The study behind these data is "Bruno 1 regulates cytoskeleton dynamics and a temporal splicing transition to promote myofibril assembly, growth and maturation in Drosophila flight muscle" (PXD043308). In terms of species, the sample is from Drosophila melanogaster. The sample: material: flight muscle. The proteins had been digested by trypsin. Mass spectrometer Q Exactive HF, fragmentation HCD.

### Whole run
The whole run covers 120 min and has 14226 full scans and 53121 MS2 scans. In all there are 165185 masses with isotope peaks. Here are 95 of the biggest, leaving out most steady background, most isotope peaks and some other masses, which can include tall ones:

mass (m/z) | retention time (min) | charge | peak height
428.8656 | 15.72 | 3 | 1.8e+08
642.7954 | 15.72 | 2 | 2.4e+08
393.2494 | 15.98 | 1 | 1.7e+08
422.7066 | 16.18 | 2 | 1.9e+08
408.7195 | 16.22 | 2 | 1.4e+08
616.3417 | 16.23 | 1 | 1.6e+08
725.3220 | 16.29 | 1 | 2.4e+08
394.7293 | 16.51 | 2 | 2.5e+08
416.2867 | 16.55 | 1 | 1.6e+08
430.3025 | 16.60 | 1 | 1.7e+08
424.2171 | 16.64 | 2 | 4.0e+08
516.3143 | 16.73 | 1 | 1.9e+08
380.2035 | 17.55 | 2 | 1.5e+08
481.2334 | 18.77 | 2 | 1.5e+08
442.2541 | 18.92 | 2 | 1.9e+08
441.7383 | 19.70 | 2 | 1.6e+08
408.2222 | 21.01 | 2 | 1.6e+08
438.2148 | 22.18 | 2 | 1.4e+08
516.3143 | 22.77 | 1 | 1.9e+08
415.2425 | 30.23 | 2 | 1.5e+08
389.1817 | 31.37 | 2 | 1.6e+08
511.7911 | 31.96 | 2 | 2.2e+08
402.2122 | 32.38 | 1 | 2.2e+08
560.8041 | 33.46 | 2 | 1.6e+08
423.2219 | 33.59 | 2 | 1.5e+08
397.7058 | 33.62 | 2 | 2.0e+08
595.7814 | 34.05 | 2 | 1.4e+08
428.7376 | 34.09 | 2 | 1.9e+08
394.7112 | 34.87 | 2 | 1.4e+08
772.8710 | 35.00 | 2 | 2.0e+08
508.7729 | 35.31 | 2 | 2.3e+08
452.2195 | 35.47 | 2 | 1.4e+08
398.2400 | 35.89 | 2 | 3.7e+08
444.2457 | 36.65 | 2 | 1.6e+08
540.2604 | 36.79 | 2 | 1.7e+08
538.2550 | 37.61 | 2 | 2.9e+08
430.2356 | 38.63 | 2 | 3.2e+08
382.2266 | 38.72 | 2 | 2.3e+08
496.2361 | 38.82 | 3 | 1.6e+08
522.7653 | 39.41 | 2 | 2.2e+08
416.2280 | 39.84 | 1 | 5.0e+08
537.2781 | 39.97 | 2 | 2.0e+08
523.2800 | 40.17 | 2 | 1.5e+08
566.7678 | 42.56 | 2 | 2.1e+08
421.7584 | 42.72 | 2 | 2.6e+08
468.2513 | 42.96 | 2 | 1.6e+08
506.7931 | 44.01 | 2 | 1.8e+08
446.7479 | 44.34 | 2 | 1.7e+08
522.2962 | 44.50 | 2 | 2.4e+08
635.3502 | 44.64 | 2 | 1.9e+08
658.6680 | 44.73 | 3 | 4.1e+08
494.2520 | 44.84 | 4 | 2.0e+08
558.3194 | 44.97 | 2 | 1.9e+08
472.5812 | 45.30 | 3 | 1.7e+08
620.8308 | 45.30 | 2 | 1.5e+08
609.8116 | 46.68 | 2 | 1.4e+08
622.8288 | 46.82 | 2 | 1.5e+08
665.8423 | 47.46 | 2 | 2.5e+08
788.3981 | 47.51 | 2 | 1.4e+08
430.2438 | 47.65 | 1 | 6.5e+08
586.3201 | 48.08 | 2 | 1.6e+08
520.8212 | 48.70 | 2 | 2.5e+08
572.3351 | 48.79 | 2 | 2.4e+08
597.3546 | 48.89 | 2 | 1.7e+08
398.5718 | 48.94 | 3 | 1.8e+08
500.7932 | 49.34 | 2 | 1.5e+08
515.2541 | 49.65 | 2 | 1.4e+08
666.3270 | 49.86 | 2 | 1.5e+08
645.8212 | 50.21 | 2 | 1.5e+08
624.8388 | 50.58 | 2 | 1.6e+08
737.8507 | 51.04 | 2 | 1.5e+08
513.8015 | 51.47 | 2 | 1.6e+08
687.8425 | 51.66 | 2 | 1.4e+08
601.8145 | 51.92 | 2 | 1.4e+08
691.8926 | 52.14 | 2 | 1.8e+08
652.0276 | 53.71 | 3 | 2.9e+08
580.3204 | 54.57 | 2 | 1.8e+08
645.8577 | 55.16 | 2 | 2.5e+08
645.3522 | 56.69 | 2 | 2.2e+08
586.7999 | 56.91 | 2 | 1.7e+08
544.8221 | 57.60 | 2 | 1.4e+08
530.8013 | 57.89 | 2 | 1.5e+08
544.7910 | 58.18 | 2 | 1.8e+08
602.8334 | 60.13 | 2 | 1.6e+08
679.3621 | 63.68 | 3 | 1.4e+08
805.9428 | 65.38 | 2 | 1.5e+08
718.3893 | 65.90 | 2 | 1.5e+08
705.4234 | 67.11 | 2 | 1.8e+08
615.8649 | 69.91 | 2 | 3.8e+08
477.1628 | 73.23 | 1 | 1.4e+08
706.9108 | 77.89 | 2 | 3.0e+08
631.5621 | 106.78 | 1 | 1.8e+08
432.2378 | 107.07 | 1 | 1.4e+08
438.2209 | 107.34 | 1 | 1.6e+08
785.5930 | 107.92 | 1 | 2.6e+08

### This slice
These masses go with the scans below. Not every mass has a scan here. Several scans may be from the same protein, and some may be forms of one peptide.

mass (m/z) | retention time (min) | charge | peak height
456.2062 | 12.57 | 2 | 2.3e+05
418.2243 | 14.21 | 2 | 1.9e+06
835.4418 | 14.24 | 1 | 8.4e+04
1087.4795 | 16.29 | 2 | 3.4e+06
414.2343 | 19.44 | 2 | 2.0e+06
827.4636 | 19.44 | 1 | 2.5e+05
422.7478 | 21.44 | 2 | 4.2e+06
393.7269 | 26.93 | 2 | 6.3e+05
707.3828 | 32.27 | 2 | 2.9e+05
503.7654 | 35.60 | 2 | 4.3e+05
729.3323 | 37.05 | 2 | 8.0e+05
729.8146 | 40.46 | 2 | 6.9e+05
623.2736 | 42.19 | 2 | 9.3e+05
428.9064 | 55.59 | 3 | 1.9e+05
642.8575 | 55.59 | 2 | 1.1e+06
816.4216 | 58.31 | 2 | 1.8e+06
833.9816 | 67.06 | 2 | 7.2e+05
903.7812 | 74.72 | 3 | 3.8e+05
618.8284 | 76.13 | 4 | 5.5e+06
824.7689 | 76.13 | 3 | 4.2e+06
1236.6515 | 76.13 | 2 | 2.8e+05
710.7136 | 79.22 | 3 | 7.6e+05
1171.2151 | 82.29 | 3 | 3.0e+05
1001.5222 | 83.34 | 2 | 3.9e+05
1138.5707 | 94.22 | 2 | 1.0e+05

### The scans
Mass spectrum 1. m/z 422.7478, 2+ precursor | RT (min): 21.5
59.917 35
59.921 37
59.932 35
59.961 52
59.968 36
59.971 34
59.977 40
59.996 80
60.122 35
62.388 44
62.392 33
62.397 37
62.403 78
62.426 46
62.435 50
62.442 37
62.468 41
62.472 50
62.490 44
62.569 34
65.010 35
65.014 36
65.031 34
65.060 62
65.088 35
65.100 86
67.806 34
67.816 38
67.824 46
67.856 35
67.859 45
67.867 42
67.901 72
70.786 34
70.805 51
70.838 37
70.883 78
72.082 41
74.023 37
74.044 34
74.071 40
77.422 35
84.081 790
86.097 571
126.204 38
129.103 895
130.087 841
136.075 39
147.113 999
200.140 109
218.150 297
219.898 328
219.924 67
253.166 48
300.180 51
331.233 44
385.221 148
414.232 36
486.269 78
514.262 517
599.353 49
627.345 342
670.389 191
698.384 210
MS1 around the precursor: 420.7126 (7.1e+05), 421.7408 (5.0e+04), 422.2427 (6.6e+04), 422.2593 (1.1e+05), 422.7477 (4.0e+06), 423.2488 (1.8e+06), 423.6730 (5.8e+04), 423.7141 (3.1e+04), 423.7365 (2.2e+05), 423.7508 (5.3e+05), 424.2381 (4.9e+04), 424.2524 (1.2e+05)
Rank 1: IRDELAK (fairly confident)
From: Ferrochelatase, mitochondrial (FeCh, Q9V9S8)
Ions assigned:
59.917 35 ?
59.921 37 ?
59.932 35 ?
59.961 52 ?
59.968 36 ?
59.971 34 ?
59.977 40 ?
59.996 80 ?
60.122 35 ?
62.388 44 ?
62.392 33 ?
62.397 37 ?
62.403 78 ?
62.426 46 ?
62.435 50 ?
62.442 37 ?
62.468 41 ?
62.472 50 ?
62.490 44 ?
62.569 34 ?
65.010 35 ?
65.014 36 ?
65.031 34 ?
65.060 62 ?
65.088 35 ?
65.100 86 ?
67.806 34 ?
67.816 38 ?
67.824 46 ?
67.856 35 ?
67.859 45 ?
67.867 42 ?
67.901 72 ?
70.786 34 ?
70.805 51 ?
70.838 37 ?
70.883 78 ?
72.082 41 ?
74.023 37 ?
74.044 34 ?
74.071 40 ?
77.422 35 ?
84.081 790 immonium K-NH3
86.097 571 immonium L/I
126.204 38 ?
129.103 895 y1-H2O
130.087 841 y1-NH3
136.075 39 ?
147.113 999 y1
200.140 109 y2-H2O
218.150 297 y2
219.898 328 ?
219.924 67 ?
253.166 48 b2-NH3
300.180 51 ?
331.233 44 y3
385.221 148 b3
414.232 36 precursor-NH3++
486.269 78 a4
514.262 517 b4
599.353 49 a5
627.345 342 b5
670.389 191 a6
698.384 210 b6

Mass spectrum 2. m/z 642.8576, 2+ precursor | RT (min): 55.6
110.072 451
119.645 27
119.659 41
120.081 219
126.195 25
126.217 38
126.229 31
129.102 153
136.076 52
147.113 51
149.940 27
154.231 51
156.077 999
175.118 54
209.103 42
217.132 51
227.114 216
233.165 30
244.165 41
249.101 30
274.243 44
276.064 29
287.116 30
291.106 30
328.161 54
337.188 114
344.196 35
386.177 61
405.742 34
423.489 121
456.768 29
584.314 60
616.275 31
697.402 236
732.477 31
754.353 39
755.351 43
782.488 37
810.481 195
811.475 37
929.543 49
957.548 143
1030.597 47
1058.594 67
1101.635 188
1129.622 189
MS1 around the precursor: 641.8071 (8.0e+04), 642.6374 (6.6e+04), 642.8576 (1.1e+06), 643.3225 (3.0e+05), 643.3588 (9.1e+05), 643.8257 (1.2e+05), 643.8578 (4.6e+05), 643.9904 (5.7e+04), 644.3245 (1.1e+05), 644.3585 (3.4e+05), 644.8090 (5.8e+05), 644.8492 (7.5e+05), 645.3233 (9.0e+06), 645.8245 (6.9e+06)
Rank 1: RNDVVILFTAH (confident)
From: Ferrochelatase, mitochondrial (FeCh, Q9V9S8)
Ions assigned:
110.072 451 immonium H
119.645 27 ?
119.659 41 ?
120.081 219 immonium F
126.195 25 ?
126.217 38 ?
126.229 31 ?
129.102 153 ?
136.076 52 ?
147.113 51 ?
149.940 27 ?
154.231 51 ?
156.077 999 y1
175.118 54 ?
209.103 42 y2-H2O
217.132 51 ?
227.114 216 y2
233.165 30 ?
244.165 41 ?
249.101 30 ?
274.243 44 ?
276.064 29 ?
287.116 30 ?
291.106 30 ?
328.161 54 y3
337.188 114 ?
344.196 35 ?
386.177 61 b3
405.742 34 b7++
423.489 121 ?
456.768 29 ?
584.314 60 b5
616.275 31 ?
697.402 236 b6
732.477 31 ?
754.353 39 ?
755.351 43 ?
782.488 37 a7
810.481 195 b7
811.475 37 ?
929.543 49 ?
957.548 143 b8
1030.597 47 a9
1058.594 67 b9
1101.635 188 ?
1129.622 189 ?

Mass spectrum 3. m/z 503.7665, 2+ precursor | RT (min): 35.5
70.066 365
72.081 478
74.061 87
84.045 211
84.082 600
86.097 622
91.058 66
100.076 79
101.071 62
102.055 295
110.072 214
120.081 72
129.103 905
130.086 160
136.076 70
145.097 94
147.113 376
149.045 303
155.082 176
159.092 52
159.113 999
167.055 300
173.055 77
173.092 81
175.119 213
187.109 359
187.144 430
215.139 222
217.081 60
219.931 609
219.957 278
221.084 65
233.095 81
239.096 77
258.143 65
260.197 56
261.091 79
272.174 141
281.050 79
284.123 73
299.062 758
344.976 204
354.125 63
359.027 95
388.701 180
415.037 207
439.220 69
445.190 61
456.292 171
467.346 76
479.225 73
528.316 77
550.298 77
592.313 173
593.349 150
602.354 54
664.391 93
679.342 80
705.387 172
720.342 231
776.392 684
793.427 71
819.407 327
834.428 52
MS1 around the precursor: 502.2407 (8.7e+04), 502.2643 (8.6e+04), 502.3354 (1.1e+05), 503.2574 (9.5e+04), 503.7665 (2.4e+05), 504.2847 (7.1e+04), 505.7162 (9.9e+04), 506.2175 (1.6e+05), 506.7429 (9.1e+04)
Rank 1: ATELLM[+15.9949]NAK (fairly confident)
From: Nuclear pore complex protein Nup154 (Nup154, Q9V463)
Ions assigned:
70.066 365 ?
72.081 478 ?
74.061 87 immonium T
84.045 211 immonium E-H2O
84.082 600 immonium K-NH3
86.097 622 immonium L/I
91.058 66 ?
100.076 79 ?
101.071 62 ?
102.055 295 immonium E
110.072 214 ?
120.081 72 ?
129.103 905 y1-H2O
130.086 160 y1-NH3
136.076 70 ?
145.097 94 a2
147.113 376 y1
149.045 303 ?
155.082 176 b2-H2O
159.092 52 ?
159.113 999 ?
167.055 300 ?
173.055 77 ?
173.092 81 b2
175.119 213 ?
187.109 359 ?
187.144 430 ?
215.139 222 ?
217.081 60 ?
219.931 609 ?
219.957 278 ?
221.084 65 ?
233.095 81 ?
239.096 77 ?
258.143 65 ?
260.197 56 ?
261.091 79 ?
272.174 141 ?
281.050 79 ?
284.123 73 b3-H2O
299.062 758 ?
344.976 204 ?
354.125 63 ?
359.027 95 ?
388.701 180 ?
415.037 207 ?
439.220 69 ?
445.190 61 ?
456.292 171 ?
467.346 76 ?
479.225 73 y4
528.316 77 ?
550.298 77 ?
592.313 173 y5
593.349 150 ?
602.354 54 ?
664.391 93 ?
679.342 80 ?
705.387 172 y6
720.342 231 ?
776.392 684 ?
793.427 71 ?
819.407 327 ?
834.428 52 y7
Looks chimeric with: TLEAHALPR (2+, m/z 504.28): y1 175.119, b2 215.139, y4 456.292, y5 593.349, y6 664.391, y7 793.427

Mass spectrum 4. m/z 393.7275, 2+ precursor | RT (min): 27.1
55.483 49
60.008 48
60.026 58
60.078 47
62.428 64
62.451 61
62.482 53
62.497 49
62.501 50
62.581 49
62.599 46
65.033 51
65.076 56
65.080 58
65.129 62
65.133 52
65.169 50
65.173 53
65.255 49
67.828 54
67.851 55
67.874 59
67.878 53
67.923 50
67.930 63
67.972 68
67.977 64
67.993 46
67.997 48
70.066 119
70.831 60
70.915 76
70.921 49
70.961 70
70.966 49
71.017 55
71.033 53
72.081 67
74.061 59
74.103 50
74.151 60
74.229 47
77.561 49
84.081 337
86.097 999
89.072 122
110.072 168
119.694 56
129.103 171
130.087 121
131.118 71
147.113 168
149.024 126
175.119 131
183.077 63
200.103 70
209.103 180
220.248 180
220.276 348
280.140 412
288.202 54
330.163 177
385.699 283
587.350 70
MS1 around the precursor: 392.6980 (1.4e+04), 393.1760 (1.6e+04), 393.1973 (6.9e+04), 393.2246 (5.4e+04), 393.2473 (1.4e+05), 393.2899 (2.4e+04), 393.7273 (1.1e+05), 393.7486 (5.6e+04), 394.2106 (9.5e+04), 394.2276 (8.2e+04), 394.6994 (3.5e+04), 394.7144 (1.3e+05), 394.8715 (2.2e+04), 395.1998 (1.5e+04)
Rank 1: AQEAVLR (doubtful); AQLDAIR (doubtful)
The fragments do not clearly separate these candidates.
From: RNA helicase (Rs1, Q7JQN4), if the peptide is right
Ions assigned for the leading candidate:
55.483 49 ?
60.008 48 ?
60.026 58 ?
60.078 47 ?
62.428 64 ?
62.451 61 ?
62.482 53 ?
62.497 49 ?
62.501 50 ?
62.581 49 ?
62.599 46 ?
65.033 51 ?
65.076 56 ?
65.080 58 ?
65.129 62 ?
65.133 52 ?
65.169 50 ?
65.173 53 ?
65.255 49 ?
67.828 54 ?
67.851 55 ?
67.874 59 ?
67.878 53 ?
67.923 50 ?
67.930 63 ?
67.972 68 ?
67.977 64 ?
67.993 46 ?
67.997 48 ?
70.066 119 ?
70.831 60 ?
70.915 76 ?
70.921 49 ?
70.961 70 ?
70.966 49 ?
71.017 55 ?
71.033 53 ?
72.081 67 immonium V
74.061 59 ?
74.103 50 ?
74.151 60 ?
74.229 47 ?
77.561 49 ?
84.081 337 ?
86.097 999 immonium L/I
89.072 122 ?
110.072 168 ?
119.694 56 ?
129.103 171 ?
130.087 121 ?
131.118 71 ?
147.113 168 ?
149.024 126 ?
175.119 131 y1
183.077 63 b2-NH3
200.103 70 b2
209.103 180 ?
220.248 180 ?
220.276 348 ?
280.140 412 ?
288.202 54 y2
330.163 177 ?
385.699 283 ?
587.350 70 y5

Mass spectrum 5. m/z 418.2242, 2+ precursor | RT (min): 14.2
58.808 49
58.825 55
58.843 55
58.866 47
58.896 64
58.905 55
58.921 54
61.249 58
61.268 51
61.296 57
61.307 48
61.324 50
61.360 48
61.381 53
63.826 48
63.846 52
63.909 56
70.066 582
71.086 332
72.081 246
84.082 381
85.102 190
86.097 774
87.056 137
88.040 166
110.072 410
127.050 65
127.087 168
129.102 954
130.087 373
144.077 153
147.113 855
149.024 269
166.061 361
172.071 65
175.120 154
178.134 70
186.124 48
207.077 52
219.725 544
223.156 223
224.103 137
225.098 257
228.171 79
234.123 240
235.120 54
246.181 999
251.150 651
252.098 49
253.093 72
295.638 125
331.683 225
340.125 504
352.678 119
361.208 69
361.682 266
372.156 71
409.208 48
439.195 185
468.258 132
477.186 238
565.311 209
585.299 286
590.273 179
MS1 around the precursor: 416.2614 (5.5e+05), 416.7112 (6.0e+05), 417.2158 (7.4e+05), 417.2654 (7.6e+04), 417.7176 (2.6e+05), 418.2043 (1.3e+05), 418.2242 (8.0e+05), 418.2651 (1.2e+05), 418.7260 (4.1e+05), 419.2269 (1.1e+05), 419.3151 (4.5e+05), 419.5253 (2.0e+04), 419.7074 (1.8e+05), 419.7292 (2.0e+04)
Rank 1: LHSHDVK (confident)
From: GH21273p (BEST:LD29996, Q9VNA3)
Ions assigned:
58.808 49 ?
58.825 55 ?
58.843 55 ?
58.866 47 ?
58.896 64 ?
58.905 55 ?
58.921 54 ?
61.249 58 ?
61.268 51 ?
61.296 57 ?
61.307 48 ?
61.324 50 ?
61.360 48 ?
61.381 53 ?
63.826 48 ?
63.846 52 ?
63.909 56 ?
70.066 582 ?
71.086 332 ?
72.081 246 immonium V
84.082 381 immonium K-NH3
85.102 190 ?
86.097 774 immonium L/I
87.056 137 ?
88.040 166 immonium D
110.072 410 immonium H
127.050 65 ?
127.087 168 ?
129.102 954 y1-H2O
130.087 373 y1-NH3
144.077 153 ?
147.113 855 y1
149.024 269 ?
166.061 361 ?
172.071 65 ?
175.120 154 ?
178.134 70 ?
186.124 48 ?
207.077 52 ?
219.725 544 ?
223.156 223 a2
224.103 137 ?
225.098 257 internal-HS
228.171 79 y2-H2O
234.123 240 ?
235.120 54 ?
246.181 999 y2
251.150 651 b2
252.098 49 ?
253.093 72 internal-HD
295.638 125 b5++
331.683 225 ?
340.125 504 internal-SHD
352.678 119 y6-H2O++
361.208 69 y3
361.682 266 y6++
372.156 71 ?
409.208 48 ?
439.195 185 internal-SHDV
468.258 132 ?
477.186 238 internal-HSHD
565.311 209 ?
585.299 286 y5
590.273 179 b5

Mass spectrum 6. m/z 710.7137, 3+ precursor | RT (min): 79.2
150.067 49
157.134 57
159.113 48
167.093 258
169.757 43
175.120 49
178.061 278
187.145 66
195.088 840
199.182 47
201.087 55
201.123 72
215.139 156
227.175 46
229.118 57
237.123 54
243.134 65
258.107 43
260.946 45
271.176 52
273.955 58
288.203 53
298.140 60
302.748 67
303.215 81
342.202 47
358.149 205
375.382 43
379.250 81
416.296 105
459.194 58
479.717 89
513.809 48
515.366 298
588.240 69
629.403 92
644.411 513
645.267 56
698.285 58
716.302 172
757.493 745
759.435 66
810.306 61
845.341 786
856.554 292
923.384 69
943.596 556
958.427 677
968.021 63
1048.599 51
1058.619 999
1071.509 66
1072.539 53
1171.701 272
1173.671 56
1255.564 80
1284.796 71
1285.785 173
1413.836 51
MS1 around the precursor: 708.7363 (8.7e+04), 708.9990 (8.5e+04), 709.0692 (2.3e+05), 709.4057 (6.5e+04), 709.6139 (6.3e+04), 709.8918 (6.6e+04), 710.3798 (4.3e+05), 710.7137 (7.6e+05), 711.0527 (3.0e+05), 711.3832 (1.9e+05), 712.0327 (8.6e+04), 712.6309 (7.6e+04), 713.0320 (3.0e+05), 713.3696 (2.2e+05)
Rank 1: GHYTEGAELIDSVLEVLRK isolated at M+1 (confident)
From: Tubulin beta chain (betaTub97EF, Q8MST5)
Ions assigned:
150.067 49 ?
157.134 57 ?
159.113 48 ?
167.093 258 a2
169.757 43 ?
175.120 49 ?
178.061 278 ?
187.145 66 ?
195.088 840 b2
199.182 47 internal-LI-CO
201.087 55 internal-AE
201.123 72 internal-ID-CO
215.139 156 internal-EL-CO
227.175 46 internal-LI
229.118 57 internal-ID
237.123 54 ?
243.134 65 internal-EL
258.107 43 internal-EGA
260.946 45 ?
271.176 52 ?
273.955 58 ?
288.203 53 ?
298.140 60 ?
302.748 67 ?
303.215 81 y2
342.202 47 internal-LID
358.149 205 b3
375.382 43 ?
379.250 81 y6++
416.296 105 y3
459.194 58 b4
479.717 89 b9++
513.809 48 ?
515.366 298 y4
588.240 69 b5
629.403 92 ?
644.411 513 y5
645.267 56 b6
698.285 58 b7-H2O
716.302 172 b7
757.493 745 y6
759.435 66 ?
810.306 61 ?
845.341 786 b8
856.554 292 y7
923.384 69 ?
943.596 556 y8
958.427 677 b9
968.021 63 y17++
1048.599 51 ?
1058.619 999 y9
1071.509 66 b10
1072.539 53 ?
1171.701 272 y10
1173.671 56 ?
1255.564 80 b12-H2O
1284.796 71 y11
1285.785 173 ?
1413.836 51 y12

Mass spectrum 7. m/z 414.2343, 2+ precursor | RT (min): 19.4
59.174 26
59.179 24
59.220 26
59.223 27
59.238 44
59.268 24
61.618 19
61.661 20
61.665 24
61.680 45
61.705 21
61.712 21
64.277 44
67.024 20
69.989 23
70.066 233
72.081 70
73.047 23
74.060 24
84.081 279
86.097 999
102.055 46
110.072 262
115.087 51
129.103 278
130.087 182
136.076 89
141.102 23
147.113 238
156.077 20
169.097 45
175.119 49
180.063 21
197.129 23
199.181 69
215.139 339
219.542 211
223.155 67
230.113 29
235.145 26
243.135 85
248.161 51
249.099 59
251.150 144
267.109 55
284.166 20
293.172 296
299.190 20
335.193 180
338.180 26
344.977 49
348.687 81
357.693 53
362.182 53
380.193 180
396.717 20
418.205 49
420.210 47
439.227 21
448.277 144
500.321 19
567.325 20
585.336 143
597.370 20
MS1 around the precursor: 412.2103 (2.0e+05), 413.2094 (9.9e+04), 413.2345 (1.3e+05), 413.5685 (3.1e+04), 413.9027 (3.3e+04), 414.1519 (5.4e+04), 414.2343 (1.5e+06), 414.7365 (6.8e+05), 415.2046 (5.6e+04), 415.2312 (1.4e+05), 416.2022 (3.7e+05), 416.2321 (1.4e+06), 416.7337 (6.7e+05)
Rank 1: LEHLSTK (confident)
From: GH21273p (BEST:LD29996, Q9VNA3)
Ions assigned:
59.174 26 ?
59.179 24 ?
59.220 26 ?
59.223 27 ?
59.238 44 ?
59.268 24 ?
61.618 19 ?
61.661 20 ?
61.665 24 ?
61.680 45 ?
61.705 21 ?
61.712 21 ?
64.277 44 ?
67.024 20 ?
69.989 23 ?
70.066 233 ?
72.081 70 ?
73.047 23 ?
74.060 24 immonium T
84.081 279 immonium K-NH3
86.097 999 immonium L/I
102.055 46 immonium E
110.072 262 immonium H
115.087 51 ?
129.103 278 y1-H2O
130.087 182 y1-NH3
136.076 89 ?
141.102 23 ?
147.113 238 y1
156.077 20 ?
169.097 45 ?
175.119 49 ?
180.063 21 ?
197.129 23 ?
199.181 69 ?
215.139 339 a2
219.542 211 ?
223.155 67 internal-HL-CO
230.113 29 ?
235.145 26 ?
243.135 85 b2
248.161 51 y2
249.099 59 internal-EH-H2O
251.150 144 internal-HL
267.109 55 internal-EH
284.166 20 y5-H2O++
293.172 296 y5++
299.190 20 ?
335.193 180 y3
338.180 26 internal-HLS
344.977 49 ?
348.687 81 y6-H2O++
357.693 53 y6++
362.182 53 b3-H2O
380.193 180 b3
396.717 20 ?
418.205 49 ?
420.210 47 ?
439.227 21 internal-HLST
448.277 144 y4
500.321 19 ?
567.325 20 y5-H2O
585.336 143 y5
597.370 20 ?

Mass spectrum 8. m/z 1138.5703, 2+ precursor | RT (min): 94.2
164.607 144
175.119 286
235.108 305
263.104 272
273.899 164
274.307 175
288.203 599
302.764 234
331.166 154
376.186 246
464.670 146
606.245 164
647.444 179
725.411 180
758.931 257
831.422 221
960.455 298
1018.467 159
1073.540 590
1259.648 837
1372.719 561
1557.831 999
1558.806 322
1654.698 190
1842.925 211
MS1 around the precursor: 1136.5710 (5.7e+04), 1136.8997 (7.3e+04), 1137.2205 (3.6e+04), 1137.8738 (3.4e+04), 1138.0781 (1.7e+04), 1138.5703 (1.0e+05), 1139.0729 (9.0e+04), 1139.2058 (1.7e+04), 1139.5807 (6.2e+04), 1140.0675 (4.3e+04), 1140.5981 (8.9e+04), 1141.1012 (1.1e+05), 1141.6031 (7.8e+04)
Rank 1: DFIDDIGQLSVLEEDLADLR (confident)
From: Apolipoprotein lipid transfer particle (Apoltp, Q7KTG2)
Ions assigned:
164.607 144 ?
175.119 286 y1
235.108 305 a2
263.104 272 b2
273.899 164 ?
274.307 175 ?
288.203 599 y2
302.764 234 ?
331.166 154 ?
376.186 246 b3
464.670 146 ?
606.245 164 b5
647.444 179 ?
725.411 180 ?
758.931 257 ?
831.422 221 y7
960.455 298 y8
1018.467 159 ?
1073.540 590 y9
1259.648 837 y11
1372.719 561 y12
1557.831 999 y14
1558.806 322 ?
1654.698 190 ?
1842.925 211 ?

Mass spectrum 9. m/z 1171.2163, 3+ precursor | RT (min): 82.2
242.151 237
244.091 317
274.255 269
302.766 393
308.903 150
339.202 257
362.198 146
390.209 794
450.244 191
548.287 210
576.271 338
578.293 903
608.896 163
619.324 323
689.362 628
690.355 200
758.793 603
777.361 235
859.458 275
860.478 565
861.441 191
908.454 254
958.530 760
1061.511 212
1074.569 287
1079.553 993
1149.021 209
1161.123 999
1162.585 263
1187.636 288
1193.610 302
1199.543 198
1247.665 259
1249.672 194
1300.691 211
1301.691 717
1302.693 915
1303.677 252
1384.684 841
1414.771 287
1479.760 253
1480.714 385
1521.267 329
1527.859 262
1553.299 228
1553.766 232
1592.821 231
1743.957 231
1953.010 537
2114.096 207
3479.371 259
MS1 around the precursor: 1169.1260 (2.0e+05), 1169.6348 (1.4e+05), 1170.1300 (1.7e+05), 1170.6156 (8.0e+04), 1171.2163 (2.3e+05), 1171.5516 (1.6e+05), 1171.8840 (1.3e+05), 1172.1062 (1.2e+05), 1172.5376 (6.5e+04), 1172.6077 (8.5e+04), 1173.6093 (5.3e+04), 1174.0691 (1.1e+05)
Rank 1: GDAYPSEIGASVHMVM[+15.9949]QELGQTNPYSLAWQSK isolated at M+1 (tentative); GDAYPSEIGASVHM[+15.9949]VMQELGQTNPYSLAWQSK isolated at M+1 (tentative); GDAYPSEIGASVHM[+15.9949]VMQELGQ[+0.9840]TNPYSLAWQSK (doubtful)
From: Ferrochelatase, mitochondrial (FeCh, Q9V9S8)
Ions assigned for the leading candidate:
242.151 237 ?
244.091 317 b3
274.255 269 ?
302.766 393 ?
308.903 150 ?
339.202 257 ?
362.198 146 y3
390.209 794 ?
450.244 191 ?
548.287 210 y4
576.271 338 ?
578.293 903 ?
608.896 163 ?
619.324 323 y5
689.362 628 ?
690.355 200 ?
758.793 603 ?
777.361 235 ?
859.458 275 ?
860.478 565 ?
861.441 191 y15++
908.454 254 ?
958.530 760 ?
1061.511 212 ?
1074.569 287 ?
1079.553 993 y9
1149.021 209 ?
1161.123 999 ?
1162.585 263 ?
1187.636 288 ?
1193.610 302 y10
1199.543 198 ?
1247.665 259 ?
1249.672 194 ?
1300.691 211 ?
1301.691 717 ?
1302.693 915 ?
1303.677 252 ?
1384.684 841 ?
1414.771 287 ?
1479.760 253 y13
1480.714 385 ?
1521.267 329 ?
1527.859 262 ?
1553.299 228 ?
1553.766 232 ?
1592.821 231 y14
1743.957 231 ?
1953.010 537 ?
2114.096 207 ?
3479.371 259 ?

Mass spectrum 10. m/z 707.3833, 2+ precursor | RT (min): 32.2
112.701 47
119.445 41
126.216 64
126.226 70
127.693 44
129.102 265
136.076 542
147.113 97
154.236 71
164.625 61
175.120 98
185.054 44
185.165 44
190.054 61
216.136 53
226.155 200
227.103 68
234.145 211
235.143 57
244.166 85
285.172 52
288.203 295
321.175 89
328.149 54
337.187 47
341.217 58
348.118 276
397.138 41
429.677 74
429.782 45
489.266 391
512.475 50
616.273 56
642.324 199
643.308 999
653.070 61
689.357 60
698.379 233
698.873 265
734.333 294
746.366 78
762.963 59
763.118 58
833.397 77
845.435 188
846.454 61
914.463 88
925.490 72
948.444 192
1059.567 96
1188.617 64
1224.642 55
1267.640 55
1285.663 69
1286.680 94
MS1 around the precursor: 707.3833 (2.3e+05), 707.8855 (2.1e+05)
Rank 1: KPETIVEQPASSK (confident)
From: Otefin (Ote, P20240)
Ions assigned:
112.701 47 ?
119.445 41 ?
126.216 64 ?
126.226 70 ?
127.693 44 ?
129.102 265 y1-H2O
136.076 542 ?
147.113 97 y1
154.236 71 ?
164.625 61 ?
175.120 98 ?
185.054 44 ?
185.165 44 ?
190.054 61 ?
216.136 53 y2-H2O
226.155 200 b2
227.103 68 ?
234.145 211 y2
235.143 57 ?
244.166 85 ?
285.172 52 ?
288.203 295 ?
321.175 89 y3
328.149 54 internal-PET
337.187 47 b3-H2O
341.217 58 ?
348.118 276 ?
397.138 41 ?
429.677 74 ?
429.782 45 ?
489.266 391 y5
512.475 50 ?
616.273 56 ?
642.324 199 ?
643.308 999 ?
653.070 61 ?
689.357 60 ?
698.379 233 precursor-H2O++
698.873 265 precursor-NH3++
734.333 294 ?
746.366 78 y7
762.963 59 ?
763.118 58 ?
833.397 77 ?
845.435 188 y8
846.454 61 ?
914.463 88 ?
925.490 72 b8
948.444 192 ?
1059.567 96 y10
1188.617 64 y11
1224.642 55 ?
1267.640 55 b12
1285.663 69 y12
1286.680 94 ?

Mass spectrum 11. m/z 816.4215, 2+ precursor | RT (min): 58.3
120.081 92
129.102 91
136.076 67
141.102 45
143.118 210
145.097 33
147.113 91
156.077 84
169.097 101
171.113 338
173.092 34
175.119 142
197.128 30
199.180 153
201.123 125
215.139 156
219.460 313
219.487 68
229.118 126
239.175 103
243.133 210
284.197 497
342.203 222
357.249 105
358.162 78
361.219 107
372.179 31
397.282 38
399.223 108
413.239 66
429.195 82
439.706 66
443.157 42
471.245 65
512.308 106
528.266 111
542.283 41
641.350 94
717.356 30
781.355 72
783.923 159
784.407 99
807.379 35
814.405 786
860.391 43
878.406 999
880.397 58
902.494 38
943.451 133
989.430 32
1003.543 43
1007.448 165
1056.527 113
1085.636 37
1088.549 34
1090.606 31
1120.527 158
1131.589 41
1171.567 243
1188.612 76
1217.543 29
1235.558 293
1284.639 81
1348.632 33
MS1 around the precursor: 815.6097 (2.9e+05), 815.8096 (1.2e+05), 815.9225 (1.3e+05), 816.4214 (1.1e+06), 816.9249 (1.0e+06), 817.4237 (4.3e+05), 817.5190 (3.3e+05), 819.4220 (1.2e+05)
Rank 1: AVLIDLEPGTM[+15.9949]DSVR (confident)
From: Tubulin beta chain (betaTub97EF, Q8MST5)
Ions assigned:
120.081 92 ?
129.102 91 ?
136.076 67 ?
141.102 45 ?
143.118 210 a2
145.097 33 ?
147.113 91 ?
156.077 84 ?
169.097 101 ?
171.113 338 b2
173.092 34 ?
175.119 142 y1
197.128 30 ?
199.180 153 ?
201.123 125 ?
215.139 156 ?
219.460 313 ?
219.487 68 ?
229.118 126 ?
239.175 103 ?
243.133 210 ?
284.197 497 b3
342.203 222 internal-LID
357.249 105 ?
358.162 78 internal-DLE
361.219 107 y3
372.179 31 ?
397.282 38 b4
399.223 108 ?
413.239 66 ?
429.195 82 ?
439.706 66 y8++
443.157 42 ?
471.245 65 internal-IDLE
512.308 106 b5
528.266 111 ?
542.283 41 ?
641.350 94 ?
717.356 30 y7-CH4SO
781.355 72 y7
783.923 159 ?
784.407 99 ?
807.379 35 ?
814.405 786 y8-CH4SO
860.391 43 y8-H2O
878.406 999 y8
880.397 58 ?
902.494 38 ?
943.451 133 y9-CH4SO
989.430 32 y9-H2O
1003.543 43 ?
1007.448 165 y9
1056.527 113 y10-CH4SO
1085.636 37 ?
1088.549 34 ?
1090.606 31 ?
1120.527 158 y10
1131.589 41 ?
1171.567 243 y11-CH4SO
1188.612 76 ?
1217.543 29 y11-H2O
1235.558 293 y11
1284.639 81 y12-CH4SO
1348.632 33 y12

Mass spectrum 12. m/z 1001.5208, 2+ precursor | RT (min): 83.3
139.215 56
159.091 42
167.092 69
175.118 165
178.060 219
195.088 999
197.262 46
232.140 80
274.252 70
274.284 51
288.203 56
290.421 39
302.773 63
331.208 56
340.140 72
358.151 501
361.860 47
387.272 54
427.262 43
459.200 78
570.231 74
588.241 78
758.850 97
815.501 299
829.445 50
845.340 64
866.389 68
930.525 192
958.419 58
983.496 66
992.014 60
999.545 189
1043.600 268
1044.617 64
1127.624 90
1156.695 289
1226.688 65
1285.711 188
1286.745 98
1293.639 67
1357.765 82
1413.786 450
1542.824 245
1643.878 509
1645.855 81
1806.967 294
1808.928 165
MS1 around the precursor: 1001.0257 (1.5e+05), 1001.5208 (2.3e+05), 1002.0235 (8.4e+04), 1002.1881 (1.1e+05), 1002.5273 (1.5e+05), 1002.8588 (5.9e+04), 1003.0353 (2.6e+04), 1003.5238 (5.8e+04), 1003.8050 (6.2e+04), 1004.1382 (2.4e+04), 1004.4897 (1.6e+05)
Rank 1: GHYTEGAELIDSVLEVLR isolated at M+1 (confident)
From: Tubulin beta chain (betaTub97EF, Q8MST5)
Ions assigned:
139.215 56 ?
159.091 42 ?
167.092 69 a2
175.118 165 y1
178.060 219 ?
195.088 999 b2
197.262 46 ?
232.140 80 ?
274.252 70 ?
274.284 51 ?
288.203 56 y2
290.421 39 ?
302.773 63 ?
331.208 56 ?
340.140 72 b3-H2O
358.151 501 b3
361.860 47 ?
387.272 54 y3
427.262 43 ?
459.200 78 b4
570.231 74 b5-H2O
588.241 78 b5
758.850 97 ?
815.501 299 y7
829.445 50 ?
845.340 64 b8
866.389 68 ?
930.525 192 y8
958.419 58 b9
983.496 66 ?
992.014 60 precursor-H2O++
999.545 189 ?
1043.600 268 y9
1044.617 64 ?
1127.624 90 ?
1156.695 289 y10
1226.688 65 ?
1285.711 188 y11
1286.745 98 ?
1293.639 67 ?
1357.765 82 ?
1413.786 450 y13
1542.824 245 y14
1643.878 509 y15
1645.855 81 ?
1806.967 294 y16
1808.928 165 b17-H2O

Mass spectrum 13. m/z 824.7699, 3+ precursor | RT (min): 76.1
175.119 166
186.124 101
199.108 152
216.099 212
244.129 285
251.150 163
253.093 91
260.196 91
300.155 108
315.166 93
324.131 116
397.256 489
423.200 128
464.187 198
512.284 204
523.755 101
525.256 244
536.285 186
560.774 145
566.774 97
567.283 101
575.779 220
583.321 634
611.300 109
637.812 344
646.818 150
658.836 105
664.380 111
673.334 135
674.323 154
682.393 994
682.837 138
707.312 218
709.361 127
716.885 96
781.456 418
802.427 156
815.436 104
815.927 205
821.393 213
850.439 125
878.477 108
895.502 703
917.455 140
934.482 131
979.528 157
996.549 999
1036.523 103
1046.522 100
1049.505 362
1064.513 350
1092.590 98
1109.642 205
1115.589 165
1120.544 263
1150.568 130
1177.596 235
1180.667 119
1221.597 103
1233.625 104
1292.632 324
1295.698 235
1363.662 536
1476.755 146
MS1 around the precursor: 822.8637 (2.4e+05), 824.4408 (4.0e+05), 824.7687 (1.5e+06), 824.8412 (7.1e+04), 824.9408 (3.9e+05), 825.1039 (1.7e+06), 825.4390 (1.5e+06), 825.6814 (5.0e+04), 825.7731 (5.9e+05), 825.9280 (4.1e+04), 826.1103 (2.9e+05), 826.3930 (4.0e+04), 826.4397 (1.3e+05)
Rank 1: AATPNDHPLFIDALTNVVADHLK (confident)
From: Ferrochelatase, mitochondrial (FeCh, Q9V9S8)
Ions assigned:
175.119 166 ?
186.124 101 ?
199.108 152 internal-TP
216.099 212 internal-TN
244.129 285 b3
251.150 163 internal-HL
253.093 91 internal-DH
260.196 91 y2
300.155 108 internal-IDA
315.166 93 internal-TNV
324.131 116 internal-ADH
397.256 489 y3
423.200 128 internal-VADH
464.187 198 internal-PNDH
512.284 204 y4
523.755 101 b10-H2O++
525.256 244 ?
536.285 186 ?
560.774 145 ?
566.774 97 ?
567.283 101 ?
575.779 220 ?
583.321 634 y5
611.300 109 ?
637.812 344 b12-H2O++
646.818 150 b12++
658.836 105 ?
664.380 111 y6-H2O
673.334 135 b13-H2O++
674.323 154 internal-PNDHPL
682.393 994 y6
682.837 138 ?
707.312 218 b7
709.361 127 ?
716.885 96 ?
781.456 418 y7
802.427 156 ?
815.436 104 ?
815.927 205 ?
821.393 213 ?
850.439 125 ?
878.477 108 y8-NH3
895.502 703 y8
917.455 140 b9
934.482 131 ?
979.528 157 y9-NH3
996.549 999 y9
1036.523 103 a10
1046.522 100 b10-H2O
1049.505 362 ?
1064.513 350 b10
1092.590 98 y10-NH3
1109.642 205 y10
1115.589 165 ?
1120.544 263 ?
1150.568 130 ?
1177.596 235 b11
1180.667 119 y11
1221.597 103 ?
1233.625 104 ?
1292.632 324 b12
1295.698 235 y12
1363.662 536 b13
1476.755 146 b14

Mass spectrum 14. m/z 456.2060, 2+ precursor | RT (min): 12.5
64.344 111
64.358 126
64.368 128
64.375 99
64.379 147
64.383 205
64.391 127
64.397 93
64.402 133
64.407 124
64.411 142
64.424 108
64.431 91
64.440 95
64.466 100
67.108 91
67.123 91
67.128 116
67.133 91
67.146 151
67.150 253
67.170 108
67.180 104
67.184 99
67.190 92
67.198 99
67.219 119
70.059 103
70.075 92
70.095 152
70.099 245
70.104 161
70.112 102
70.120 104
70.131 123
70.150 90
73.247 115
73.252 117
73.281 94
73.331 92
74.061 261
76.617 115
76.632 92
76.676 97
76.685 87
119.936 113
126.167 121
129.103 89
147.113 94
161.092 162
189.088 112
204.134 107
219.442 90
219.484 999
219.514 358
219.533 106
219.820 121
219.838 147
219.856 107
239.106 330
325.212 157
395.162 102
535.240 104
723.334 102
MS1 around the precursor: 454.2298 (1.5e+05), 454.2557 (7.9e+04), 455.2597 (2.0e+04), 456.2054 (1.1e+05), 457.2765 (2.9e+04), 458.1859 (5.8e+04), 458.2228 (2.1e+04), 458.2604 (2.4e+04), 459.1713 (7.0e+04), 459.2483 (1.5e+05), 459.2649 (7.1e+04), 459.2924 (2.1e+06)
Rank 1: unassigned

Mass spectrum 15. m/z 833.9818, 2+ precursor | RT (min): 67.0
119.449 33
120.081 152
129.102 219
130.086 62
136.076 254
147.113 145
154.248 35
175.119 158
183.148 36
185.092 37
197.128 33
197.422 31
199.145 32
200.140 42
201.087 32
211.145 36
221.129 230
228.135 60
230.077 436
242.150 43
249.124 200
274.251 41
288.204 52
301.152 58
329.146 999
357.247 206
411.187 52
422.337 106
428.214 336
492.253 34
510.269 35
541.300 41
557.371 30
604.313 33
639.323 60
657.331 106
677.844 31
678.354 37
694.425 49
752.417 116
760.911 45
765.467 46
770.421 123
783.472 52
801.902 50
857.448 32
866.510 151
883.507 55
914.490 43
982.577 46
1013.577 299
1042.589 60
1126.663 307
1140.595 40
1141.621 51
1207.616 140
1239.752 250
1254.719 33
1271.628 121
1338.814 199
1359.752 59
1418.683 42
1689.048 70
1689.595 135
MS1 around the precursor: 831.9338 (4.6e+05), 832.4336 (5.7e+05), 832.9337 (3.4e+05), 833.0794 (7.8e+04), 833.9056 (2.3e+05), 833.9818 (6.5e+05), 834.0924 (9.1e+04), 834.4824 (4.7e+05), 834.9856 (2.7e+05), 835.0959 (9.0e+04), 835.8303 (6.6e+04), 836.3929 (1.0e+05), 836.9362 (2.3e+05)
Rank 1: NDVVILFTAHSLPLK (confident)
From: Ferrochelatase, mitochondrial (FeCh, Q9V9S8)
Ions assigned:
119.449 33 ?
120.081 152 immonium F
129.102 219 y1-H2O
130.086 62 y1-NH3
136.076 254 ?
147.113 145 y1
154.248 35 ?
175.119 158 ?
183.148 36 internal-LP-CO
185.092 37 ?
197.128 33 ?
197.422 31 ?
199.145 32 internal-VV
200.140 42 ?
201.087 32 ?
211.145 36 internal-LP
221.129 230 internal-FT-CO
228.135 60 ?
230.077 436 b2
242.150 43 ?
249.124 200 internal-FT
274.251 41 ?
288.204 52 ?
301.152 58 a3
329.146 999 b3
357.247 206 y3
411.187 52 b4-NH3
422.337 106 ?
428.214 336 b4
492.253 34 ?
510.269 35 ?
541.300 41 b5
557.371 30 y5
604.313 33 ?
639.323 60 ?
657.331 106 ?
677.844 31 ?
678.354 37 ?
694.425 49 y6
752.417 116 b14-NH3++
760.911 45 ?
765.467 46 y7
770.421 123 ?
783.472 52 ?
801.902 50 ?
857.448 32 ?
866.510 151 y8
883.507 55 ?
914.490 43 ?
982.577 46 ?
1013.577 299 y9
1042.589 60 ?
1126.663 307 y10
1140.595 40 ?
1141.621 51 ?
1207.616 140 ?
1239.752 250 y11
1254.719 33 ?
1271.628 121 ?
1338.814 199 y12
1359.752 59 ?
1418.683 42 ?
1689.048 70 ?
1689.595 135 ?

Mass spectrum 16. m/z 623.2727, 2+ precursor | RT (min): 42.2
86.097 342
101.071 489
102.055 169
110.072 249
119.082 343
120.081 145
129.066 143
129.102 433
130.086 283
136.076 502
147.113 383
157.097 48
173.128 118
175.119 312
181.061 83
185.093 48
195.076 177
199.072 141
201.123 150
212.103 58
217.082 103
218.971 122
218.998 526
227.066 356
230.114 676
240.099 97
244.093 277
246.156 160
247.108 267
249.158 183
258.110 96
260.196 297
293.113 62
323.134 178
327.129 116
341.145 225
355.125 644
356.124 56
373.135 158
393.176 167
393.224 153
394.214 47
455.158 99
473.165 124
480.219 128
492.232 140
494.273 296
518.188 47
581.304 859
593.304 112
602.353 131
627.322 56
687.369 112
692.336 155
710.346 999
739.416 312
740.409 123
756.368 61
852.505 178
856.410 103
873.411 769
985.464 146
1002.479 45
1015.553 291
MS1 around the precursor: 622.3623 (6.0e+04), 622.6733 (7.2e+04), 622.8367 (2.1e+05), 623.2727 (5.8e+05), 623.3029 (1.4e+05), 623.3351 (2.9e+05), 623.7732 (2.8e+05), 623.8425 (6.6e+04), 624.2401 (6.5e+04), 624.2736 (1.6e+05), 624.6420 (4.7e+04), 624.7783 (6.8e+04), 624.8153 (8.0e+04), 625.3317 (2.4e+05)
Rank 1: EDQYESTFAR (confident)
From: Otefin (Ote, P20240)
Ions assigned:
86.097 342 ?
101.071 489 immonium Q
102.055 169 a1
110.072 249 ?
119.082 343 ?
120.081 145 immonium F
129.066 143 ?
129.102 433 ?
130.086 283 ?
136.076 502 immonium Y
147.113 383 ?
157.097 48 ?
173.128 118 ?
175.119 312 y1
181.061 83 ?
185.093 48 ?
195.076 177 ?
199.072 141 ?
201.123 150 ?
212.103 58 ?
217.082 103 a2
218.971 122 ?
218.998 526 ?
227.066 356 b2-H2O
230.114 676 ?
240.099 97 ?
244.093 277 internal-DQ
246.156 160 y2
247.108 267 ?
249.158 183 ?
258.110 96 ?
260.196 297 ?
293.113 62 internal-YE
323.134 178 ?
327.129 116 ?
341.145 225 ?
355.125 644 b3-H2O
356.124 56 ?
373.135 158 b3
393.176 167 ?
393.224 153 y3
394.214 47 ?
455.158 99 ?
473.165 124 ?
480.219 128 ?
492.232 140 y8-H2O++
494.273 296 y4
518.188 47 b4-H2O
581.304 859 y5
593.304 112 ?
602.353 131 ?
627.322 56 ?
687.369 112 ?
692.336 155 y6-H2O
710.346 999 y6
739.416 312 ?
740.409 123 ?
756.368 61 ?
852.505 178 ?
856.410 103 ?
873.411 769 y7
985.464 146 ?
1002.479 45 ?
1015.553 291 ?

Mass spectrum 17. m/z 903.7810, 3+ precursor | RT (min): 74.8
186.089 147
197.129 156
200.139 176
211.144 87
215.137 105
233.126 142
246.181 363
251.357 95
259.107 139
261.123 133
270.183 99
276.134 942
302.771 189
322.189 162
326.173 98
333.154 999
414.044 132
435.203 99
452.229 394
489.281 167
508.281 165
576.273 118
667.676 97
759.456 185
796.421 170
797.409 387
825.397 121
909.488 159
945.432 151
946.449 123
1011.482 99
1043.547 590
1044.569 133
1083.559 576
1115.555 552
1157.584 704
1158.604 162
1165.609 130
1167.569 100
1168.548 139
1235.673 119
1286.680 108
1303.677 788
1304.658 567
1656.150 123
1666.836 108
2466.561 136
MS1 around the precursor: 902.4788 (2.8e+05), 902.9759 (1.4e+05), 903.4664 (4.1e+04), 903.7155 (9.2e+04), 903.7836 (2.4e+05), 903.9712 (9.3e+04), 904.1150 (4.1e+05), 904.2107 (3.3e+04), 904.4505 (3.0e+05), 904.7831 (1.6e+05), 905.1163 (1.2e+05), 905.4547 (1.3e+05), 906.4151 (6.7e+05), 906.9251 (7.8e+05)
Rank 1: FQGFPLSGM[+15.9949]NTLDKPELFYFDVK (fairly confident)
From: Choline transporter-like 1 (Ctl1, Q9VZE7)
Ions assigned:
186.089 147 ?
197.129 156 ?
200.139 176 ?
211.144 87 ?
215.137 105 ?
233.126 142 ?
246.181 363 y2
251.357 95 ?
259.107 139 b2-NH3
261.123 133 ?
270.183 99 ?
276.134 942 b2
302.771 189 ?
322.189 162 ?
326.173 98 ?
333.154 999 b3
414.044 132 ?
435.203 99 ?
452.229 394 ?
489.281 167 ?
508.281 165 y4
576.273 118 ?
667.676 97 ?
759.456 185 ?
796.421 170 ?
797.409 387 ?
825.397 121 b15++
909.488 159 ?
945.432 151 ?
946.449 123 b17++
1011.482 99 b18-NH3++
1043.547 590 ?
1044.569 133 ?
1083.559 576 y19-CH4SO++
1115.555 552 y19++
1157.584 704 y9
1158.604 162 ?
1165.609 130 ?
1167.569 100 ?
1168.548 139 ?
1235.673 119 ?
1286.680 108 ?
1303.677 788 ?
1304.658 567 ?
1656.150 123 ?
1666.836 108 ?
2466.561 136 ?

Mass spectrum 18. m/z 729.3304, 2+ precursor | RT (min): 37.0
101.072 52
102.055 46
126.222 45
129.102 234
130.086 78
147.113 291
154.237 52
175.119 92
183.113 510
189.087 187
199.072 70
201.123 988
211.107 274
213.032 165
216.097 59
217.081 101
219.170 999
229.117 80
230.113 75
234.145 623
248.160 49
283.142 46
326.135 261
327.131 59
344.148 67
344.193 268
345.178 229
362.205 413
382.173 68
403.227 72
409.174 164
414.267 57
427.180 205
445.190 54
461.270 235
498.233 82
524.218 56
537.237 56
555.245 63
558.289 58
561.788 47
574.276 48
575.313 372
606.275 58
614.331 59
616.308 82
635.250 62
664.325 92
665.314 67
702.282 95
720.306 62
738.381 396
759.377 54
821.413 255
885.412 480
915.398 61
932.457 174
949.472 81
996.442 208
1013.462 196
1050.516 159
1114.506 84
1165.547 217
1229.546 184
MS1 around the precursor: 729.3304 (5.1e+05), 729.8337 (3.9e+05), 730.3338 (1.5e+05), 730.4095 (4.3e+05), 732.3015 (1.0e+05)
Rank 1: EVDTQM[+15.9949]YNVQSK (confident)
From: Tubulin beta chain (betaTub97EF, Q8MST5)
Ions assigned:
101.072 52 immonium Q
102.055 46 a1
126.222 45 ?
129.102 234 y1-H2O
130.086 78 y1-NH3
147.113 291 y1
154.237 52 ?
175.119 92 ?
183.113 510 ?
189.087 187 internal-DT-CO
199.072 70 internal-DT-H2O
201.123 988 a2
211.107 274 b2-H2O
213.032 165 ?
216.097 59 internal-QS
217.081 101 internal-DT
219.170 999 ?
229.117 80 b2
230.113 75 internal-TQ
234.145 623 y2
248.160 49 ?
283.142 46 ?
326.135 261 b3-H2O
327.131 59 ?
344.148 67 b3
344.193 268 y3-H2O
345.178 229 y3-NH3
362.205 413 y3
382.173 68 ?
403.227 72 ?
409.174 164 ?
414.267 57 ?
427.180 205 b4-H2O
445.190 54 b4
461.270 235 y4
498.233 82 y8-H2O++
524.218 56 internal-M[+15.9949]YNV
537.237 56 ?
555.245 63 b5-H2O
558.289 58 y5-NH3
561.788 47 ?
574.276 48 ?
575.313 372 y5
606.275 58 y10-H2O++
614.331 59 ?
616.308 82 ?
635.250 62 ?
664.325 92 ?
665.314 67 ?
702.282 95 b6-H2O
720.306 62 ?
738.381 396 y6
759.377 54 ?
821.413 255 y7-CH4SO
885.412 480 y7
915.398 61 ?
932.457 174 ?
949.472 81 y8-CH4SO
996.442 208 y8-NH3
1013.462 196 y8
1050.516 159 y9-CH4SO
1114.506 84 y9
1165.547 217 y10-CH4SO
1229.546 184 y10

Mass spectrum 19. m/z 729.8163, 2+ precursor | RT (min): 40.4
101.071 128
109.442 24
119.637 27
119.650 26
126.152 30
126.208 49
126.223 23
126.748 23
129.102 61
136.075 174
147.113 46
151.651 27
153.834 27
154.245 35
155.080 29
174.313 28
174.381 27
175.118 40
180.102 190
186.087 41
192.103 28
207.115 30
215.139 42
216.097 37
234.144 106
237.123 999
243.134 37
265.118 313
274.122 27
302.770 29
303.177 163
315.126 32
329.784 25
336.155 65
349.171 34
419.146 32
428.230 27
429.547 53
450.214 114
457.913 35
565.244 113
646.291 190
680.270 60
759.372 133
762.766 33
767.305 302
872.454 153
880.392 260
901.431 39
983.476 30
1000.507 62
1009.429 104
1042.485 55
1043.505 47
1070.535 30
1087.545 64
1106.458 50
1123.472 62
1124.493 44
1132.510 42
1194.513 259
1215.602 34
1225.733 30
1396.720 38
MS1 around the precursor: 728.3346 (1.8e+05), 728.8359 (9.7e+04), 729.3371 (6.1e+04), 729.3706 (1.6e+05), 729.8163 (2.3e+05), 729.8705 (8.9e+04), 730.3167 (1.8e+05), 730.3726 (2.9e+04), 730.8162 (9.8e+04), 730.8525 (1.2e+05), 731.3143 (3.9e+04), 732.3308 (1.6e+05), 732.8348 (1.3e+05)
Rank 1: TYANELSDDTDSK (confident)
From: Otefin (Ote, P20240)
Ions assigned:
101.071 128 ?
109.442 24 ?
119.637 27 ?
119.650 26 ?
126.152 30 ?
126.208 49 ?
126.223 23 ?
126.748 23 ?
129.102 61 y1-H2O
136.075 174 immonium Y
147.113 46 y1
151.651 27 ?
153.834 27 ?
154.245 35 ?
155.080 29 ?
174.313 28 ?
174.381 27 ?
175.118 40 ?
180.102 190 ?
186.087 41 internal-AN
192.103 28 ?
207.115 30 ?
215.139 42 internal-EL-CO
216.097 37 ?
234.144 106 y2
237.123 999 a2
243.134 37 internal-EL
265.118 313 b2
274.122 27 ?
302.770 29 ?
303.177 163 ?
315.126 32 ?
329.784 25 ?
336.155 65 b3
349.171 34 y3
419.146 32 ?
428.230 27 ?
429.547 53 ?
450.214 114 y4
457.913 35 ?
565.244 113 y5
646.291 190 ?
680.270 60 y6
759.372 133 ?
762.766 33 ?
767.305 302 y7
872.454 153 ?
880.392 260 y8
901.431 39 ?
983.476 30 ?
1000.507 62 ?
1009.429 104 ?
1042.485 55 ?
1043.505 47 ?
1070.535 30 ?
1087.545 64 ?
1106.458 50 y10-NH3
1123.472 62 y10
1124.493 44 ?
1132.510 42 ?
1194.513 259 y11
1215.602 34 ?
1225.733 30 ?
1396.720 38 ?

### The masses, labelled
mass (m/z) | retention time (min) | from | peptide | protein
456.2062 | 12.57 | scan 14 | unknown | -
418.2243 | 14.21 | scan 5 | LHSHDVK | GH21273p (Q9VNA3)
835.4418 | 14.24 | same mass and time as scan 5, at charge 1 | LHSHDVK | GH21273p (Q9VNA3)
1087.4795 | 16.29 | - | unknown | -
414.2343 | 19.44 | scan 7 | LEHLSTK | GH21273p (Q9VNA3)
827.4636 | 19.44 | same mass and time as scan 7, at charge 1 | LEHLSTK | GH21273p (Q9VNA3)
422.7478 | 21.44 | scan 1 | IRDELAK | FeCh
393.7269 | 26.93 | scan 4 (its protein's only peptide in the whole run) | AQEAVLR (only a guess) | Rs1, if the peptide is right (rests on one peptide)
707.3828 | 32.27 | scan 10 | KPETIVEQPASSK | Ote
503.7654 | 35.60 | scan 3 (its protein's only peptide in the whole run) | ATELLM[+15.9949]NAK | Nup154 (rests on one peptide)
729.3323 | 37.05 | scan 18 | EVDTQM[+15.9949]YNVQSK | betaTub97EF
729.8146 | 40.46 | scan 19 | TYANELSDDTDSK | Ote
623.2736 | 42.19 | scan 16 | EDQYESTFAR | Ote
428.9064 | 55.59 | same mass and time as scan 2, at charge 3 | RNDVVILFTAH | FeCh
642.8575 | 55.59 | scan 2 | RNDVVILFTAH | FeCh
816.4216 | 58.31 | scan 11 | AVLIDLEPGTM[+15.9949]DSVR | betaTub97EF
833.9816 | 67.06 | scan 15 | NDVVILFTAHSLPLK | FeCh
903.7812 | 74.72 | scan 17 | FQGFPLSGM[+15.9949]NTLDKPELFYFDVK | Ctl1
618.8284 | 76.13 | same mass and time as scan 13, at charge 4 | AATPNDHPLFIDALTNVVADHLK | FeCh
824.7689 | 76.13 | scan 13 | AATPNDHPLFIDALTNVVADHLK | FeCh
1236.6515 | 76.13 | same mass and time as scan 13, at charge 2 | AATPNDHPLFIDALTNVVADHLK | FeCh
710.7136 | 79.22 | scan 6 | GHYTEGAELIDSVLEVLRK isolated at M+1 | betaTub97EF
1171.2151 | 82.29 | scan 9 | GDAYPSEIGASVHMVM[+15.9949]QELGQTNPYSLAWQSK isolated at M+1 (modification uncertain) | FeCh
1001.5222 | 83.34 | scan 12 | GHYTEGAELIDSVLEVLR isolated at M+1 | betaTub97EF
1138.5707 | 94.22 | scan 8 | DFIDDIGQLSVLEEDLADLR | Apoltp

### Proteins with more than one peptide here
- Scans 1, 2, 9, 13 and 15: 5 peptides of Ferrochelatase, mitochondrial (FeCh, Q9V9S8). These scans cover residues 201-207, 213-228, 233-264 and 328-350 of its 384 residues.
- Scans 5 and 7: 2 peptides of GH21273p (BEST:LD29996, Q9VNA3). These scans cover residues 44-50 and 97-103 of its 216 residues.
- Scans 6, 11, 12 and 18: 4 peptides of Tubulin beta chain (betaTub97EF, Q8MST5). These scans cover residues 63-77, 104-122 and 325-336 of its 457 residues.
- Scans 10, 16 and 19: 3 peptides of Otefin (Ote, P20240). These scans cover residues 167-179 and 315-337 of its 424 residues.